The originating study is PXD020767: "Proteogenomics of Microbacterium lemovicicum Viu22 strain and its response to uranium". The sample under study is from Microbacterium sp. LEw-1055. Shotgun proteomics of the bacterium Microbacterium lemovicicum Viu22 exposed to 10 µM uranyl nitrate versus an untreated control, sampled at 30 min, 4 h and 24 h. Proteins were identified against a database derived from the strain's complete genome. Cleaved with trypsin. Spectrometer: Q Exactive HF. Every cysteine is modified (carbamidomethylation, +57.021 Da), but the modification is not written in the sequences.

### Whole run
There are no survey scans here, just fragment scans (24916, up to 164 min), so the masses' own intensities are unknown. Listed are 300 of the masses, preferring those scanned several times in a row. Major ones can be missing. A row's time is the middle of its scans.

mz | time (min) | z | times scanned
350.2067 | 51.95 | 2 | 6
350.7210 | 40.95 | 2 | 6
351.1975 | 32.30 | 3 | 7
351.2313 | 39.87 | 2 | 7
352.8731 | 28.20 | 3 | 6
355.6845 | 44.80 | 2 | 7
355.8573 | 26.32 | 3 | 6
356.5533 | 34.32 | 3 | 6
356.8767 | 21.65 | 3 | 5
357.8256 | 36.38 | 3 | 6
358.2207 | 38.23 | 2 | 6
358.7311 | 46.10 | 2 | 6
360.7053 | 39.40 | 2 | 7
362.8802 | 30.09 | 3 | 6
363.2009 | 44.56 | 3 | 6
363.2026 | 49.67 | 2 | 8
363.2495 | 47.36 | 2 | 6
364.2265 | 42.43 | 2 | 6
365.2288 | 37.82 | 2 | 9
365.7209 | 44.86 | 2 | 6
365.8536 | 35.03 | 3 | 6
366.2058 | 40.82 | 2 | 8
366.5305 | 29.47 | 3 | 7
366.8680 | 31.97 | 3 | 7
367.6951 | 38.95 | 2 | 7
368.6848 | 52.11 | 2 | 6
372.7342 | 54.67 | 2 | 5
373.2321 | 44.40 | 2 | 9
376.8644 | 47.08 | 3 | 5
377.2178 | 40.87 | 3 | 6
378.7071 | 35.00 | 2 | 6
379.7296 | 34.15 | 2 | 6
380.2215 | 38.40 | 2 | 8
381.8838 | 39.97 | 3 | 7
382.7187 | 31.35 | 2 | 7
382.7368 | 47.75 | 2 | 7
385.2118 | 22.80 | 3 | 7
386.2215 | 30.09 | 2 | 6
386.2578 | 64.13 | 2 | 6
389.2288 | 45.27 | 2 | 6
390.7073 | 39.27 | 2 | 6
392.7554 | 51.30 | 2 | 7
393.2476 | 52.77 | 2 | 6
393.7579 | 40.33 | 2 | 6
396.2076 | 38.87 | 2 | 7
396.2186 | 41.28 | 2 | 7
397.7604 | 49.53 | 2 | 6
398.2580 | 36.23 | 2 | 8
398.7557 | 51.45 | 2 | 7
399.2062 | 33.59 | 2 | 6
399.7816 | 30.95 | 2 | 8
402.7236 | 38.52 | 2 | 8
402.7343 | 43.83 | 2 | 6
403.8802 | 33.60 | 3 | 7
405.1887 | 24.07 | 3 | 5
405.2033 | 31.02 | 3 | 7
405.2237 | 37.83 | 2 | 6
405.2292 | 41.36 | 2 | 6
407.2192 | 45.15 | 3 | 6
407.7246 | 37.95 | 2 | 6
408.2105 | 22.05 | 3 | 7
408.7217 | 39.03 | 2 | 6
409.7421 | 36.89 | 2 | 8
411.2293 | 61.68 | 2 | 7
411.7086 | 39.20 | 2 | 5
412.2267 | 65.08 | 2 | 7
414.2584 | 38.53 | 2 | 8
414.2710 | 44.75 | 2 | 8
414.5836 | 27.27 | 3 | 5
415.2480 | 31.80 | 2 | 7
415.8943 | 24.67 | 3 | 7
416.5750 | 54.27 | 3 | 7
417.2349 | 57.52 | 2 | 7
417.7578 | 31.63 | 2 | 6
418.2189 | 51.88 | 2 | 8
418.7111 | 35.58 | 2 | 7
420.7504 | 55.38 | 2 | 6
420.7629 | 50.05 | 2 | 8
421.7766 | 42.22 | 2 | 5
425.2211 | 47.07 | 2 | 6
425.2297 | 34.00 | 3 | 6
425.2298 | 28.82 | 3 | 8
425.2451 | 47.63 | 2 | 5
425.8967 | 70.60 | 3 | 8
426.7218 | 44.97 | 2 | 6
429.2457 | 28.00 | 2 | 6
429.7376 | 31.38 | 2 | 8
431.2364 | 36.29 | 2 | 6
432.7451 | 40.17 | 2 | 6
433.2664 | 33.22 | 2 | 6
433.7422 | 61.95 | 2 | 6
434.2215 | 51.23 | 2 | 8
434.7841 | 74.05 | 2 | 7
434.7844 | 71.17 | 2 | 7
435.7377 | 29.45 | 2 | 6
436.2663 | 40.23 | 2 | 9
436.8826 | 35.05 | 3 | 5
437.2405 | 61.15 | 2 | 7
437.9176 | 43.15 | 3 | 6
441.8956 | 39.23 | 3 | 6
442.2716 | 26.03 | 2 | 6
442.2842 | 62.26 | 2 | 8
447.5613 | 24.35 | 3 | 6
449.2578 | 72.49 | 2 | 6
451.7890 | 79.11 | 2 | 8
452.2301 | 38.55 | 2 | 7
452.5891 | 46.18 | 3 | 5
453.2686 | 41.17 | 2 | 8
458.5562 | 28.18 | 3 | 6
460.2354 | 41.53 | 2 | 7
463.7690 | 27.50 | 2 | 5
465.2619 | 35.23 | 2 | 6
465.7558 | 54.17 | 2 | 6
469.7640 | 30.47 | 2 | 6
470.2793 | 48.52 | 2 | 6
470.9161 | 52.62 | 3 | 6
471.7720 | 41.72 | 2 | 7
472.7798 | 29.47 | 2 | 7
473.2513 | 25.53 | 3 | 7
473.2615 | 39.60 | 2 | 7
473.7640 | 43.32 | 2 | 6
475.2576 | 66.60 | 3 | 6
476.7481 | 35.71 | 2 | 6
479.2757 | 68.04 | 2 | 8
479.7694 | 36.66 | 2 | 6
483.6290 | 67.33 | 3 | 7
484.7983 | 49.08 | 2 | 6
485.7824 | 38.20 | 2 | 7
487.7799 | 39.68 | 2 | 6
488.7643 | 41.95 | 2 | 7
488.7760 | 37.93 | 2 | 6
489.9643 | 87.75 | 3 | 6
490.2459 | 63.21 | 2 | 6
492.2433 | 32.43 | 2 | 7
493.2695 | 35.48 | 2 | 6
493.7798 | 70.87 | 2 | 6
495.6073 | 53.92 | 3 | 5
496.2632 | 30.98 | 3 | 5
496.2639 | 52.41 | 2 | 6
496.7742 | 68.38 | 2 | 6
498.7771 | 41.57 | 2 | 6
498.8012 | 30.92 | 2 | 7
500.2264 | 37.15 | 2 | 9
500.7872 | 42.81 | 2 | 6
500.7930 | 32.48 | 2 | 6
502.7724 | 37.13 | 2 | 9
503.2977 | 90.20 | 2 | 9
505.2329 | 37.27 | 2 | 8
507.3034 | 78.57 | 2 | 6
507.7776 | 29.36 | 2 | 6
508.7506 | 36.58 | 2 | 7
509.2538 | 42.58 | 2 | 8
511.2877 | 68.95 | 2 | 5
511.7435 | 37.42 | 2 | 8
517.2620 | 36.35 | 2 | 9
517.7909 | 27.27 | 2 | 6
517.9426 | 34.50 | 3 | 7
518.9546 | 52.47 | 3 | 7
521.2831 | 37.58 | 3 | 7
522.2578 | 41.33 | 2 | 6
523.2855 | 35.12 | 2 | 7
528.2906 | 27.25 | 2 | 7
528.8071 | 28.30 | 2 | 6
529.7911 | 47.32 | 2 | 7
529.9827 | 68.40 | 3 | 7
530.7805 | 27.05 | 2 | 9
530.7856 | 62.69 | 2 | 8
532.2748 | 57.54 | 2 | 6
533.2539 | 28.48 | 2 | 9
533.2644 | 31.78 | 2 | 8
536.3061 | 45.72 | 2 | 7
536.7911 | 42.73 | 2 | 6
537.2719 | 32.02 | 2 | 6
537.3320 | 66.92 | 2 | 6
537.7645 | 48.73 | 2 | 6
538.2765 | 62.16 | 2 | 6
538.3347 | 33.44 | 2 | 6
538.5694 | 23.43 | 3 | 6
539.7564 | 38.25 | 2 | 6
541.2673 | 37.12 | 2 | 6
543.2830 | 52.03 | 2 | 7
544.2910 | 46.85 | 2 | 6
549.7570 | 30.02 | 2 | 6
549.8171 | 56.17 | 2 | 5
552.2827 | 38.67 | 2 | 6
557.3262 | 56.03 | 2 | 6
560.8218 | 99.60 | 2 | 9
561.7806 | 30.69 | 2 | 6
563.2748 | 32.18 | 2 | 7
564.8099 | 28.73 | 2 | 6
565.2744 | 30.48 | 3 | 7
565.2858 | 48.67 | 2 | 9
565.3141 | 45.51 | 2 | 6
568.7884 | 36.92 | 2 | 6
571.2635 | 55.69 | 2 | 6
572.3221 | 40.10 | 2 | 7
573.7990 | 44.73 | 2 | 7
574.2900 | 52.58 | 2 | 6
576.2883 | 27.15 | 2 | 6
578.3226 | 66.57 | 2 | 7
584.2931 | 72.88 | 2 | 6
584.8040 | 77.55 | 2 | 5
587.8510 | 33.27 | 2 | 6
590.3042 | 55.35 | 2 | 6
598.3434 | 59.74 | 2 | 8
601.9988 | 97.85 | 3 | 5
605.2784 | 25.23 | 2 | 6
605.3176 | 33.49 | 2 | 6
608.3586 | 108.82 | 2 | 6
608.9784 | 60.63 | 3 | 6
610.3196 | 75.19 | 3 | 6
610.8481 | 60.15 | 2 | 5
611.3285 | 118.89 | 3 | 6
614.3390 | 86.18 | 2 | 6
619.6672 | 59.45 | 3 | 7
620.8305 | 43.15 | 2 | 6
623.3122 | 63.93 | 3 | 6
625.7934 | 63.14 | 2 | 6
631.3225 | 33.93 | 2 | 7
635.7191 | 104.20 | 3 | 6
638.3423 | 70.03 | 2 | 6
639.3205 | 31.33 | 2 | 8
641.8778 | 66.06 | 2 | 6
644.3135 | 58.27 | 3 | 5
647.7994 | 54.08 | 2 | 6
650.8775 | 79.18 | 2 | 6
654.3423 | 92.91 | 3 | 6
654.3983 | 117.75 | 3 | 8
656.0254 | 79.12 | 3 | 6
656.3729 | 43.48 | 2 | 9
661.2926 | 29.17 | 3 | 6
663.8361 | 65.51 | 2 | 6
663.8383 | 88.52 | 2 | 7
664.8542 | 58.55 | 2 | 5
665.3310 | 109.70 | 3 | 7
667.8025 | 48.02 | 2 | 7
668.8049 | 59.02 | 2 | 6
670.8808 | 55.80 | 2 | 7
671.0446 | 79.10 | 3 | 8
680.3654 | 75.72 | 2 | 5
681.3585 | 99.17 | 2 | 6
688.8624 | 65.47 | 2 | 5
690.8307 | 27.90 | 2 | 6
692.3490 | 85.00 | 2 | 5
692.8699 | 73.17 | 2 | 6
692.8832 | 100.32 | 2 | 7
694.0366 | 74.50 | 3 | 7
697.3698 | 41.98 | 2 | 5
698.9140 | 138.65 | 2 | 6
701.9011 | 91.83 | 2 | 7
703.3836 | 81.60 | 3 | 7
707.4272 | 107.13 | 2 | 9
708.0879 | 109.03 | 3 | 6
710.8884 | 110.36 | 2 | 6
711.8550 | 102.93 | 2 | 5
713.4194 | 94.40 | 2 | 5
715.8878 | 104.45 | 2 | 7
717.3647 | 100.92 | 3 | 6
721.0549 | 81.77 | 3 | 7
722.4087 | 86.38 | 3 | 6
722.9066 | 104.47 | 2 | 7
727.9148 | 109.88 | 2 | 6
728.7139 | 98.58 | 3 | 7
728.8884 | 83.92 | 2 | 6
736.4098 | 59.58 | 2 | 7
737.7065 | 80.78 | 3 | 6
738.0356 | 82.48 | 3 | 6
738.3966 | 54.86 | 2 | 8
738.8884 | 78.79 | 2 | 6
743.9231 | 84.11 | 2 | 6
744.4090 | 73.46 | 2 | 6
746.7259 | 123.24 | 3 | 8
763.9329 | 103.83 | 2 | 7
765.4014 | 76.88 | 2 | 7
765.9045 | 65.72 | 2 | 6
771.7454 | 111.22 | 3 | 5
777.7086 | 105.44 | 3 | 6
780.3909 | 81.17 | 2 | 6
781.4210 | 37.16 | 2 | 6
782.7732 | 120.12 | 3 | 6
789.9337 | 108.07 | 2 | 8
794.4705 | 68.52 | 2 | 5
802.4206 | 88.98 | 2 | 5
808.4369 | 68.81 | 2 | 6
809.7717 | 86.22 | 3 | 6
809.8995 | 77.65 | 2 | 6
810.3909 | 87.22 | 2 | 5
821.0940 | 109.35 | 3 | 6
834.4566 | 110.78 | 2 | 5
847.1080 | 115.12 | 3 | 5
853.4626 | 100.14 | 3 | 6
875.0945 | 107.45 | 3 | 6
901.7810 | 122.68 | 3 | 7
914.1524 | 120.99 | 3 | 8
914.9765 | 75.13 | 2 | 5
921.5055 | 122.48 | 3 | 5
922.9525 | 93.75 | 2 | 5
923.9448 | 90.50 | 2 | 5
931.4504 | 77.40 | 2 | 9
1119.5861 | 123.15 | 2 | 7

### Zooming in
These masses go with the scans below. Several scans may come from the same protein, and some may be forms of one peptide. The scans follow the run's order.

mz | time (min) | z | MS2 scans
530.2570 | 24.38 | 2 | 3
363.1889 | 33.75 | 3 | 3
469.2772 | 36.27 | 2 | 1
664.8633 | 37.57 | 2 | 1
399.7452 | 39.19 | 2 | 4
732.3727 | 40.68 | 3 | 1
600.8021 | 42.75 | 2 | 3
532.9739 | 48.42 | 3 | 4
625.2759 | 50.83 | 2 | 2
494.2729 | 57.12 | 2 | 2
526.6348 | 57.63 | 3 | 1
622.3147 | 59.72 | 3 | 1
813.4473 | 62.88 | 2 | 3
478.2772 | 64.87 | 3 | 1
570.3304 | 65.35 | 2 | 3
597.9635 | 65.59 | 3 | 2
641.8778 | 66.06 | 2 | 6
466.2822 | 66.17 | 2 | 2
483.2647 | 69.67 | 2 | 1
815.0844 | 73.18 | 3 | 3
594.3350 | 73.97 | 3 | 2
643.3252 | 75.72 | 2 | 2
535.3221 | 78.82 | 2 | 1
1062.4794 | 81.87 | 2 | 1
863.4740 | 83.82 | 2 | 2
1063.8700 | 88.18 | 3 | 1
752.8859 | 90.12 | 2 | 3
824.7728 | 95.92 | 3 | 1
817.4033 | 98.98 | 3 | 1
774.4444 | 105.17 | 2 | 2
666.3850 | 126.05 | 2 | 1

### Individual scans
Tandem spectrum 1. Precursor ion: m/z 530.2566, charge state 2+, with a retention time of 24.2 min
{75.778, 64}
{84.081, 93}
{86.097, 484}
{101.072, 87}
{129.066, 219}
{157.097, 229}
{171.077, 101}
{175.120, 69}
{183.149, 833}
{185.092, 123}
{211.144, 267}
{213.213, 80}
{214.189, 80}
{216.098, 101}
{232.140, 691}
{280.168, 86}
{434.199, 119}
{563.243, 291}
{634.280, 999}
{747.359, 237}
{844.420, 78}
Proposed peptides:
1) GASPIAESDGR (0.99)
Interpreted peaks:
86.097  imm L/I
101.072  a2
129.066  b2
157.097  internal SP-CO
175.120  y1
183.149  internal PI-CO
185.092  internal SP
211.144  internal PI
216.098  b3
232.140  y2
434.199  y4
563.243  y5
634.280  y6
747.359  y7
844.420  y8

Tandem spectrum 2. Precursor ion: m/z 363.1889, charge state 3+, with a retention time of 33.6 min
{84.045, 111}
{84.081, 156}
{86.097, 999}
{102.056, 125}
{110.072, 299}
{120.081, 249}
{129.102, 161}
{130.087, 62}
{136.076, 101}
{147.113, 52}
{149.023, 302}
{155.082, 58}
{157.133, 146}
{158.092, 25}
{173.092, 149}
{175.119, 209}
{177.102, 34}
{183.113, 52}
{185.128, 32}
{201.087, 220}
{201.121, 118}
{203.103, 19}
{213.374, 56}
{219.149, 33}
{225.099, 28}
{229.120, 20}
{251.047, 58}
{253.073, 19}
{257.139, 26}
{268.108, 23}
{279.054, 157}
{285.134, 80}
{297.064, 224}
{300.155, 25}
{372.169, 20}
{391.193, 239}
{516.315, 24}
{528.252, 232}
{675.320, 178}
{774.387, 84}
Proposed peptides:
1) LAEVFHSER (0.99)
Interpreted peaks:
84.045  imm E-H2O
86.097  imm L/I
102.056  imm E
110.072  imm H
120.081  imm F
157.133  a2
158.092  y1-NH3
173.092  internal AE-CO
175.119  y1
185.128  b2
201.087  internal AE
201.121  internal EV-CO
225.099  internal HS
229.120  internal EV
257.139  internal FH-CO
285.134  internal FH
300.155  internal AEV
372.169  internal FHS
391.193  y3
528.252  y4
675.320  y5
774.387  y6

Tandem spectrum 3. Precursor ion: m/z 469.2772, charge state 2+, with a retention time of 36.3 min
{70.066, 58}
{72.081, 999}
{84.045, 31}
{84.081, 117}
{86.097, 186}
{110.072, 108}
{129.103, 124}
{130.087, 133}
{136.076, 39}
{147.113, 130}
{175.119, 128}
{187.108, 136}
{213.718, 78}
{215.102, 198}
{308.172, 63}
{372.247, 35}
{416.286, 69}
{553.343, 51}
Proposed peptides:
1) VDVAHGLVK (0.99)
Interpreted peaks:
72.081  imm V
84.081  imm K-NH3
86.097  imm L/I
110.072  imm H
129.103  y1-H2O
130.087  y1-NH3
147.113  y1
187.108  a2
215.102  b2
308.172  internal VAH
416.286  y4
553.343  y5

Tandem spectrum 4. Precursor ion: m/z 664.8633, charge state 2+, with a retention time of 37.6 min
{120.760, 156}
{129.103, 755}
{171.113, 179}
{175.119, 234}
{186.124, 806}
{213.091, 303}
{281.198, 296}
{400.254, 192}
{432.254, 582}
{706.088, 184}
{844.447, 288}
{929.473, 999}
Proposed peptides:
1) GKLTPADVDGTVR (0.90)
Interpreted peaks:
175.119  y1
186.124  b2
281.198  b3-H2O
400.254  b4
432.254  y4
929.473  y9

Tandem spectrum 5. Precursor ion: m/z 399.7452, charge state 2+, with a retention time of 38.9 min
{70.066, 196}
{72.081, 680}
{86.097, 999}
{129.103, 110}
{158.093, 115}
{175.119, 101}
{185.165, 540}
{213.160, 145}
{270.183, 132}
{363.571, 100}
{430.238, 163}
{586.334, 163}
Proposed peptides:
1) VIGVPTGR (0.98)
From: Peptide ABC transporter permease (MTE01_19280, A0A4Y3QMU9, Microbacterium testaceum)
Interpreted peaks:
70.066  imm P
72.081  imm V
86.097  imm L/I
158.093  y1-NH3
175.119  y1
185.165  a2
213.160  b2
270.183  b3
430.238  y4
586.334  y6

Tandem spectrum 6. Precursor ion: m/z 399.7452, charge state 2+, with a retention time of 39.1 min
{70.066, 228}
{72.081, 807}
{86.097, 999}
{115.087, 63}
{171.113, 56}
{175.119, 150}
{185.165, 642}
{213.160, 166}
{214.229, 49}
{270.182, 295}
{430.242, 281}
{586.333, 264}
The same precursor as scan 5 and at about the same time. The peaks in common include that scan's b2, b3, y1, y4 and y6.
Proposed peptides:
1) VIGVPTGR (0.98)
From: Peptide ABC transporter permease (MTE01_19280, A0A4Y3QMU9, Microbacterium testaceum)
Interpreted peaks:
70.066  imm P
72.081  imm V
86.097  imm L/I
171.113  internal IG
175.119  y1
185.165  a2
213.160  b2
270.182  b3
430.242  y4
586.333  y6

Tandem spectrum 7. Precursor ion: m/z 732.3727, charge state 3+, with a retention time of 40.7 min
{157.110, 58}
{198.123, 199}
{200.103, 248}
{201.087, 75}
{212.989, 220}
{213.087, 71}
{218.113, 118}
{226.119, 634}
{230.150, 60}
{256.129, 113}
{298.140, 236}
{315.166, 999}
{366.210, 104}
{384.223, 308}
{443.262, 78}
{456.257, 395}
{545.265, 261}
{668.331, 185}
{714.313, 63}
Proposed peptides:
1) RTTADADARIDPDVPGTKPQA (0.60)
2) something else (0.40)
Interpreted peaks:
198.123  internal PQ-CO
200.103  y2-H2O
201.087  y2-NH3
213.087  internal DP
218.113  y2
226.119  internal PQ
230.150  internal TK
256.129  internal PGT
298.140  y3-NH3
315.166  y3
384.223  internal PGTK
443.262  y4
456.257  internal DARI
545.265  b5
714.313  b7-NH3

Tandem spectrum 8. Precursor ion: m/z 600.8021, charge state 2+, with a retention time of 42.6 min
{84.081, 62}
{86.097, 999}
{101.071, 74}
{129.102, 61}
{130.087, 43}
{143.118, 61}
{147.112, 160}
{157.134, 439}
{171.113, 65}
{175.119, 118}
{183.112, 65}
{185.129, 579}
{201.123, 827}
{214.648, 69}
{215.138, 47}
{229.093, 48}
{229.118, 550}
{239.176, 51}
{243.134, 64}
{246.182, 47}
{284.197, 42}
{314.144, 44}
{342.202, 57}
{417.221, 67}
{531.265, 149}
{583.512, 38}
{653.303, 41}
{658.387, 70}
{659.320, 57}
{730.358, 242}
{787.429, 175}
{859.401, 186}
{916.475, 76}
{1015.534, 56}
Proposed peptides:
1) DLLEAQNGGAGR (0.99)
Interpreted peaks:
86.097  imm L/I
101.071  imm Q
175.119  y1
201.123  a2
215.138  internal LE-CO
229.093  internal NGG
229.118  b2
243.134  internal LE
314.144  internal AQN
342.202  b3
417.221  y5
531.265  y6
659.320  y7
730.358  y8
859.401  y9
Further peaks fit a co-eluting peptide: LAVEEGQQVVK, 2+, precursor 600.34. Ions: y1 147.112, b2 185.129, y2 246.182, b3 284.197, y6 658.387, y7 787.429, y8 916.475, y9 1015.534

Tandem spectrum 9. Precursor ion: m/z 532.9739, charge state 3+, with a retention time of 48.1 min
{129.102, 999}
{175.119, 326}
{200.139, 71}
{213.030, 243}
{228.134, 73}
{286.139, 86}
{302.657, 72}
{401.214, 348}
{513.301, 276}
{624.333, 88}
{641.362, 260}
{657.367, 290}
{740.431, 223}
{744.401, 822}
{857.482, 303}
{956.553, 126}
Proposed peptides:
1) KGDLVQVISGAKPER (0.99)
From: Large ribosomal subunit protein uL24 (rplX, A0A2K2XRT7, Microbacterium testaceum)
Interpreted peaks:
175.119  y1
200.139  internal AK
228.134  internal VQ
286.139  internal GDL
401.214  y3
513.301  b5
624.333  b6-NH3
641.362  b6
657.367  y6
740.431  b7
744.401  y7
857.482  y8
956.553  y9

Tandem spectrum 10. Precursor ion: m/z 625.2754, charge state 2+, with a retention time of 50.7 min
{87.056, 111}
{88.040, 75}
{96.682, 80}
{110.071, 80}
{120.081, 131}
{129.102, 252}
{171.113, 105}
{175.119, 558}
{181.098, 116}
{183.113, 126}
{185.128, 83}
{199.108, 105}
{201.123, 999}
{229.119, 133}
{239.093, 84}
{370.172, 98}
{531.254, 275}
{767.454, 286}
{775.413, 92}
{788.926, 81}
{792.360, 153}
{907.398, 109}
Proposed peptides:
1) DLNDGGFGSPDR (0.90)
Interpreted peaks:
87.056  imm N
88.040  a1
120.081  imm F
175.119  y1
201.123  a2
229.119  b2
370.172  y3-NH3
531.254  y5
792.360  y8
907.398  y9

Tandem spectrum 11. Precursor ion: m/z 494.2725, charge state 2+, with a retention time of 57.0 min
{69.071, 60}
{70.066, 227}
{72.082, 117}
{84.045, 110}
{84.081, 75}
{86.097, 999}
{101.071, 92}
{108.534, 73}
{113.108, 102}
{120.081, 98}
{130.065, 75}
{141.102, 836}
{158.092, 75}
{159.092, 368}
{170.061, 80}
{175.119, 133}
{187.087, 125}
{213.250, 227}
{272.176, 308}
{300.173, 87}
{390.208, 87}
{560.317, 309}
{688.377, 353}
Proposed peptides:
1) IWQGLTGGR (0.99)
Interpreted peaks:
84.045  imm Q-NH3
86.097  imm L/I
101.071  imm Q
158.092  y1-NH3
159.092  imm W
175.119  y1
272.176  a2
300.173  b2
390.208  y4
560.317  y6
688.377  y7

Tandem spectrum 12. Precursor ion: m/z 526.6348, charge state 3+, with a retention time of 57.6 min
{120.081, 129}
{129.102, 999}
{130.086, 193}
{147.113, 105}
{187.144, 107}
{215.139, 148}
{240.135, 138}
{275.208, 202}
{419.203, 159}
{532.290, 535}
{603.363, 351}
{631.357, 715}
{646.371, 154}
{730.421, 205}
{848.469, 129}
Proposed peptides:
1) FRDLVVTTLEEKK (0.99)
Interpreted peaks:
120.081  imm F
129.102  y1-H2O
130.086  y1-NH3
147.113  y1
187.144  internal TL-CO
215.139  internal TL
275.208  y2
419.203  b3
532.290  b4
603.363  a5
631.357  b5
646.371  y5
730.421  b6
848.469  y7

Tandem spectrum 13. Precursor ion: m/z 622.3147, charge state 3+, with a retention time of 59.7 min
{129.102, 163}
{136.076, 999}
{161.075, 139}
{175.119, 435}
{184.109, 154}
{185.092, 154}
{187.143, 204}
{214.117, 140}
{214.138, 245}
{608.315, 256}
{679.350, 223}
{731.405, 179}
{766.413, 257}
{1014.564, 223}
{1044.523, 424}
Proposed peptides:
1) RQPVLGDYDAAAYAQAR (0.90)
Interpreted peaks:
136.076  imm Y
175.119  y1
214.117  internal AAA
608.315  y5
679.350  y6
766.413  b7
1044.523  b9

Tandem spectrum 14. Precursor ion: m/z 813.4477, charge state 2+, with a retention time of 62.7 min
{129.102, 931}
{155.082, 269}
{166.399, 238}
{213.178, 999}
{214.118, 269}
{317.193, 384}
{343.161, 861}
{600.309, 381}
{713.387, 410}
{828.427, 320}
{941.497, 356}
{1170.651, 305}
Proposed peptides:
1) AAAEITKLDLPADAAR (0.99)
Interpreted peaks:
214.118  b3
317.193  y3
343.161  b4
600.309  y6
713.387  y7
828.427  y8
941.497  y9
1170.651  y11

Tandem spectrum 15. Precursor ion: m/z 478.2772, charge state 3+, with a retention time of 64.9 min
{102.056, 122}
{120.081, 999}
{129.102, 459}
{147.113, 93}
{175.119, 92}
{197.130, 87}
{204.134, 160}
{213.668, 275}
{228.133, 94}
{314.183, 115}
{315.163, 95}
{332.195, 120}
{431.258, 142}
Proposed peptides:
1) KLQIEFSGVVQGK (0.90)
Interpreted peaks:
102.056  imm E
120.081  imm F
129.102  y1-H2O
147.113  y1
204.134  y2
228.133  internal VQ
314.183  y3-H2O
315.163  y3-NH3
332.195  y3
431.258  y4

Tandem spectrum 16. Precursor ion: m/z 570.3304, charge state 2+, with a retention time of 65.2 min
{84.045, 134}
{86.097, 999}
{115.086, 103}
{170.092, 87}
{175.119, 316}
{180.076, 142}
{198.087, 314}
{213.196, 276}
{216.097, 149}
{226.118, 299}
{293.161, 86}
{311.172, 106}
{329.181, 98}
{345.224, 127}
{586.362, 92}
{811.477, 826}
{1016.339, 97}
Proposed peptides:
1) QSLPQLQGLR (0.99)
Interpreted peaks:
84.045  imm Q-NH3
86.097  imm L/I
175.119  y1
198.087  b2-H2O
216.097  b2
226.118  internal PQ
311.172  b3-H2O
329.181  b3
345.224  y3
586.362  y5
811.477  y7

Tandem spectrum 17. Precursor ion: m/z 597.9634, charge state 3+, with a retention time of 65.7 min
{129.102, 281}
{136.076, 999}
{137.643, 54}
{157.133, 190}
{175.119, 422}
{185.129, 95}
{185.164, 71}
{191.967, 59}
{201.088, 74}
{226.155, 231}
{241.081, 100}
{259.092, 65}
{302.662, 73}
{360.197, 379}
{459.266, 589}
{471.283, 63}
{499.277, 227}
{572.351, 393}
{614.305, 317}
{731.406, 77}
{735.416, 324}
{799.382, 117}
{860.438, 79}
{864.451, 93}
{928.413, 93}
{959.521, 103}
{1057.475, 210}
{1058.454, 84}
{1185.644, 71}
Proposed peptides:
1) RGWVDGQEEYLVANR (0.99)
Interpreted peaks:
136.076  imm Y
175.119  y1
241.081  internal EE-H2O
259.092  internal EE
360.197  y3
459.266  y4
471.283  a4
499.277  b4
572.351  y5
614.305  b5
735.416  y6
799.382  b7
864.451  y7
928.413  b8
1057.475  b9

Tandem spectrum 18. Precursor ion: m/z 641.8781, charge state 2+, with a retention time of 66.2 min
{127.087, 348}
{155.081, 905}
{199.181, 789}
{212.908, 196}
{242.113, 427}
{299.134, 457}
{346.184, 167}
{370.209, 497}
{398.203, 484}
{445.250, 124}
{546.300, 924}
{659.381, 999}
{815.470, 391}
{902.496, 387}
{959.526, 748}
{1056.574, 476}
Proposed peptides:
1) LIPGSGVITVNGR (0.99)
Interpreted peaks:
127.087  internal PG-CO
155.081  internal PG
199.181  a2
242.113  internal PGS
299.134  internal PGSG
346.184  y3
398.203  internal PGSGV
445.250  y4
546.300  y5
659.381  y6
815.470  y8
902.496  y9
959.526  y10
1056.574  y11

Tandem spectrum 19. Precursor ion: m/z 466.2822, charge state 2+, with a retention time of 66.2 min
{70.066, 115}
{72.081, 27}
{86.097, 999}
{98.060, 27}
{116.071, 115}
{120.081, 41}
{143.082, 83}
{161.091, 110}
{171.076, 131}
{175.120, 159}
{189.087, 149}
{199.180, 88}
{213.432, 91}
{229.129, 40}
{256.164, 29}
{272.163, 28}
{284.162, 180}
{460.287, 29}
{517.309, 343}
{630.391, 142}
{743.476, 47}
Proposed peptides:
1) STLLGTLAR (0.99)
Interpreted peaks:
86.097  imm L/I
161.091  a2
171.076  b2-H2O
175.120  y1
189.087  b2
229.129  y2-NH3
272.163  internal LGT
284.162  b3-H2O
460.287  y4
517.309  y5
630.391  y6
743.476  y7

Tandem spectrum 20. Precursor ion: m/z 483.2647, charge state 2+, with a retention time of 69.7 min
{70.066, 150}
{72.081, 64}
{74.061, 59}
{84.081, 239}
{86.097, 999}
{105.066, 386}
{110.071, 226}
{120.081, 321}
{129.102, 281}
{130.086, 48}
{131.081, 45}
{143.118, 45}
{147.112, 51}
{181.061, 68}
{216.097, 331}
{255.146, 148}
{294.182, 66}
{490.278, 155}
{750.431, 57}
Proposed peptides:
1) SQFIFAPR (0.90)
Interpreted peaks:
70.066  imm P
86.097  imm L/I
120.081  imm F
216.097  b2
255.146  y2-NH3
490.278  y4
750.431  y6

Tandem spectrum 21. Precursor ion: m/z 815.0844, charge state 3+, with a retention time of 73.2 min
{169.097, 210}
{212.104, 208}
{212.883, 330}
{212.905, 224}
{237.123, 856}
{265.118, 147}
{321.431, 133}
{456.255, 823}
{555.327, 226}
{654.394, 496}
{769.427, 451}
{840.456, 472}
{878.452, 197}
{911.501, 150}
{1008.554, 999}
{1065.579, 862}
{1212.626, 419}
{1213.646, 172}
Proposed peptides:
1) TYPRPASSAAASAFGPAADVVPSPR (0.90)
Interpreted peaks:
169.097  internal PA
237.123  a2
265.118  b2
456.255  y4
555.327  y5
654.394  y6
769.427  y7
840.456  y8
911.501  y9
1008.554  y10
1065.579  y11
1212.626  y12

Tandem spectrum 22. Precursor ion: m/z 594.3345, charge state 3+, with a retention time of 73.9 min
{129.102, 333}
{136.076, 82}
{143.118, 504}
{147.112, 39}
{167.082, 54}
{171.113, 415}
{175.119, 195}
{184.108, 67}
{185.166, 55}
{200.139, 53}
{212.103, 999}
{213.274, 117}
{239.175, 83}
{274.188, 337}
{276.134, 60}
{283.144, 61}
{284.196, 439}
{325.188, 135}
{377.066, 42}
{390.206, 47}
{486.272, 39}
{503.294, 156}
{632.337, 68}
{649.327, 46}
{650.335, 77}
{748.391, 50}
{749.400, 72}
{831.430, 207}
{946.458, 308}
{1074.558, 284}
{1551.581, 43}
Proposed peptides:
1) GLLVPNIKDAQELNTR (0.99)
Interpreted peaks:
143.118  a2
171.113  b2
175.119  y1
184.108  internal PN-CO
212.103  internal PN
284.196  b3
325.188  internal PNI
390.206  y3
486.272  y4-NH3
503.294  y4
632.337  y5
749.400  y13^2
831.430  y7
946.458  y8
1074.558  y9

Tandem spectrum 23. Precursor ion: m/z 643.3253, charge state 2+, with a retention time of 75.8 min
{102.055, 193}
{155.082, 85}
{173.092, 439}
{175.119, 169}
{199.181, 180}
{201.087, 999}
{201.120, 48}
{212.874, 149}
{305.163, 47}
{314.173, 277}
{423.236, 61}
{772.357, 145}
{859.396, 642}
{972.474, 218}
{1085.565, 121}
Proposed peptides:
1) AELLSEGYTFR (0.99)
Interpreted peaks:
102.055  imm E
173.092  a2
175.119  y1
201.087  b2
305.163  y2-NH3
314.173  b3
423.236  y3
772.357  y6
859.396  y7
972.474  y8
1085.565  y9

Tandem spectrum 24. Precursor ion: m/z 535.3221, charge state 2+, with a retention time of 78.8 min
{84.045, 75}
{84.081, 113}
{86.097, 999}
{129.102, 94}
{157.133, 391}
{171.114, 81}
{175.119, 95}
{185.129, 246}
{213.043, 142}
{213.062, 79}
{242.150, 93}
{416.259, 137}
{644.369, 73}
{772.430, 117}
Proposed peptides:
1) ALLGAIDAVAR (0.99)
Interpreted peaks:
86.097  imm L/I
157.133  a2
171.114  internal LG
175.119  y1
185.129  b2
242.150  internal LGA
416.259  y4
644.369  y6
772.430  y8

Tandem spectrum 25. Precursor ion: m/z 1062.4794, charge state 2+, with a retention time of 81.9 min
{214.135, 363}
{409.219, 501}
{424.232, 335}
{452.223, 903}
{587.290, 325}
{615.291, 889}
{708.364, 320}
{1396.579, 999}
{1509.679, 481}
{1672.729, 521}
Proposed peptides:
1) SGVAHYLAEDEEDALDYAR (0.90)
Interpreted peaks:
409.219  y3
424.232  a5
452.223  b5
587.290  a6
615.291  b6
708.364  y6
1396.579  y12
1509.679  y13
1672.729  y14

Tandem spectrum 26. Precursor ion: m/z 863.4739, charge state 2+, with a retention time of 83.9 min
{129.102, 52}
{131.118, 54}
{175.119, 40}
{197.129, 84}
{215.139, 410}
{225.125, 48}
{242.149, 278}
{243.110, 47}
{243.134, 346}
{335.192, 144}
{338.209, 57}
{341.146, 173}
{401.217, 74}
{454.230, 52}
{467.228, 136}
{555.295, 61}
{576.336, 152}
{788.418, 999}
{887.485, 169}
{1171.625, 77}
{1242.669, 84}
Proposed peptides:
1) EIIQAGNLVPDQLTSK (0.90)
Interpreted peaks:
129.102  y1-H2O
197.129  internal VP
215.139  a2
225.125  b2-H2O
242.149  internal IQ
243.110  internal AGN
243.134  b2
335.192  y3
338.209  b3-H2O
341.146  internal PDQ
454.230  internal PDQL
576.336  y5
788.418  y7
887.485  y8
1171.625  y11
1242.669  y12

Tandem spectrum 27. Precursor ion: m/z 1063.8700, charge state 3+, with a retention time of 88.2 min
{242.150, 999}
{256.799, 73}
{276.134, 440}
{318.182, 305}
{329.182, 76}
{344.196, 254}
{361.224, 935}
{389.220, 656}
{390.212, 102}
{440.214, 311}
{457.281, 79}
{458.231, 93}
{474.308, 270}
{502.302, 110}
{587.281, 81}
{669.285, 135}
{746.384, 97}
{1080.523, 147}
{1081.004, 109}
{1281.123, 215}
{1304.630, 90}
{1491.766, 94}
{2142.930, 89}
Proposed peptides:
1) LAGFLQSELAPAAGQEDAVGRENYALQSQR (0.60)
2) something else (0.40)
Interpreted peaks:
242.150  b3
276.134  internal AGF
318.182  internal GFL
329.182  internal LQS
361.224  a4
389.220  b4
390.212  y3
474.308  a5
502.302  b5
746.384  y13^2
1080.523  y20^2
1304.630  y11-NH3
1491.766  y13

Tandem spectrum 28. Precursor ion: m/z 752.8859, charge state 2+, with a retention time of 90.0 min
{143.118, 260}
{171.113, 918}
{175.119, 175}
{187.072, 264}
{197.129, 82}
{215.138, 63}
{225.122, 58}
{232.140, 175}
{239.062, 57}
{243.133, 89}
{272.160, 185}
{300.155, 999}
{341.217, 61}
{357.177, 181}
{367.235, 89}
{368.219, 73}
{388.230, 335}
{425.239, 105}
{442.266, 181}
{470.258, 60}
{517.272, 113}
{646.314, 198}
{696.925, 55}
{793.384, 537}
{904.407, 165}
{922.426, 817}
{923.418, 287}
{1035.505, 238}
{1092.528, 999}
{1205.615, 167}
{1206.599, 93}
Proposed peptides:
1) LGELGIEFEEGVGR (0.99)
Interpreted peaks:
143.118  a2
171.113  b2
175.119  y1
187.072  internal GE
215.138  internal EL-CO
225.122  internal EL-H2O
232.140  y2
243.133  internal EL
272.160  a3
300.155  b3
357.177  internal GELG
388.230  y4
442.266  a5
470.258  b5
517.272  y5
646.314  y6
793.384  y7
904.407  y8-H2O
922.426  y8
1035.505  y9
1092.528  y10
1205.615  y11

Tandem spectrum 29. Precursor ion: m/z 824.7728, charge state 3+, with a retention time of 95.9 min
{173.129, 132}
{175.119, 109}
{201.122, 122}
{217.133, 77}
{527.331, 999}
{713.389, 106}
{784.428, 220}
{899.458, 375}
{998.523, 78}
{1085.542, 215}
Proposed peptides:
1) KKPFETLSLDDLSVDAADPLAAR (0.90)
Interpreted peaks:
173.129  internal LS-CO
175.119  y1
201.122  internal LS
527.331  y5
713.389  y7
784.428  y8
899.458  y9
998.523  y10
1085.542  y11

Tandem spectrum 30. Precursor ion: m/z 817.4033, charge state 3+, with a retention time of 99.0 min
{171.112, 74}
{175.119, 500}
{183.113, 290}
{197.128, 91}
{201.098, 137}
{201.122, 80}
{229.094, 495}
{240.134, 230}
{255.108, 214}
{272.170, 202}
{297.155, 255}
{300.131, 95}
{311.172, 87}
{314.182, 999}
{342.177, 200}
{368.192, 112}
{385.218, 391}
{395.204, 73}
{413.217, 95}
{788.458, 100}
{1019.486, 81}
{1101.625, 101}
Proposed peptides:
1) GGGGLAGQSDDDYRALEQSLTALR (0.90)
Interpreted peaks:
175.119  y1
201.098  a4
229.094  b4
314.182  a5
342.177  b5
385.218  a6
395.204  b6-H2O
413.217  b6
788.458  y7
1019.486  y18^2
1101.625  y10

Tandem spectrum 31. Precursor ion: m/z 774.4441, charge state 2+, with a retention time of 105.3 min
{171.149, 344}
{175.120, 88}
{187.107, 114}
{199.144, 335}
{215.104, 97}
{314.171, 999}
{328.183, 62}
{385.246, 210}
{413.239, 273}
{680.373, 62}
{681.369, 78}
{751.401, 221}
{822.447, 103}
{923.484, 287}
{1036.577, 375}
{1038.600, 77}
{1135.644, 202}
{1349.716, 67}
Proposed peptides:
1) VVDVVLTAAYSVVGR (0.99)
Interpreted peaks:
171.149  a2
175.120  y1
187.107  internal SV
199.144  b2
215.104  internal VD
314.171  b3
385.246  a4
413.239  b4
680.373  y6
751.401  y7
822.447  y8
923.484  y9
1036.577  y10
1135.644  y11

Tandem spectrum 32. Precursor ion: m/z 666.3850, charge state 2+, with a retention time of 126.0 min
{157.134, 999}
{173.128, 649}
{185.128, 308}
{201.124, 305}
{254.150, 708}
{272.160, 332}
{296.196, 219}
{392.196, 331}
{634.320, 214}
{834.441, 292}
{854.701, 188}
Proposed peptides:
1) ALSLLTVLENMK (0.90)
Interpreted peaks:
157.134  a2
173.128  internal LS-CO
185.128  b2
201.124  internal LS
254.150  b3-H2O
272.160  b3
392.196  y3
634.320  y5
834.441  y7

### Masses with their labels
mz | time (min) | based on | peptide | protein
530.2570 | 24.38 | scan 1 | GASPIAESDGR | -
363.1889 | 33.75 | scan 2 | LAEVFHSER | -
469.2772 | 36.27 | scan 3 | VDVAHGLVK | -
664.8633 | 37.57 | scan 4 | GKLTPADVDGTVR | -
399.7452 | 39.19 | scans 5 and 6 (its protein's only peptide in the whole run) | VIGVPTGR | Peptide ABC transporter permease (A0A4Y3QMU9) (rests on one peptide)
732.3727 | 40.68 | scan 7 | RTTADADARIDPDVPGTKPQA (uncertain) | -
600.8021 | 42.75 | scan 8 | DLLEAQNGGAGR | -
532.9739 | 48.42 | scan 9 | KGDLVQVISGAKPER | rplX
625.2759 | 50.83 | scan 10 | DLNDGGFGSPDR | -
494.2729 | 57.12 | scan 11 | IWQGLTGGR | -
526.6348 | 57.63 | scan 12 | FRDLVVTTLEEKK | -
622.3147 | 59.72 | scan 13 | RQPVLGDYDAAAYAQAR | -
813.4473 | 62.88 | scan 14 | AAAEITKLDLPADAAR | -
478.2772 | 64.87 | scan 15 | KLQIEFSGVVQGK | -
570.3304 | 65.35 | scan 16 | QSLPQLQGLR | -
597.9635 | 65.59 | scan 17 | RGWVDGQEEYLVANR | -
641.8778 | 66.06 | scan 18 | LIPGSGVITVNGR | -
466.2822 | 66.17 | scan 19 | STLLGTLAR | -
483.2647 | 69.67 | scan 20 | SQFIFAPR | -
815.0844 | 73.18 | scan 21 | TYPRPASSAAASAFGPAADVVPSPR | -
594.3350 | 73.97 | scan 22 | GLLVPNIKDAQELNTR | -
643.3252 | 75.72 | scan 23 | AELLSEGYTFR | -
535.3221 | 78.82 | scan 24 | ALLGAIDAVAR | -
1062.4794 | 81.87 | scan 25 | SGVAHYLAEDEEDALDYAR | -
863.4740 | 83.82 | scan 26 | EIIQAGNLVPDQLTSK | -
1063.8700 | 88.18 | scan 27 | LAGFLQSELAPAAGQEDAVGRENYALQSQR (uncertain) | -
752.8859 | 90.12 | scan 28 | LGELGIEFEEGVGR | -
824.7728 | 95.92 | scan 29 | KKPFETLSLDDLSVDAADPLAAR | -
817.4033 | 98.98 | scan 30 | GGGGLAGQSDDDYRALEQSLTALR | -
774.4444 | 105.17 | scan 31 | VVDVVLTAAYSVVGR | -
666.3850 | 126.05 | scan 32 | ALSLLTVLENMK | -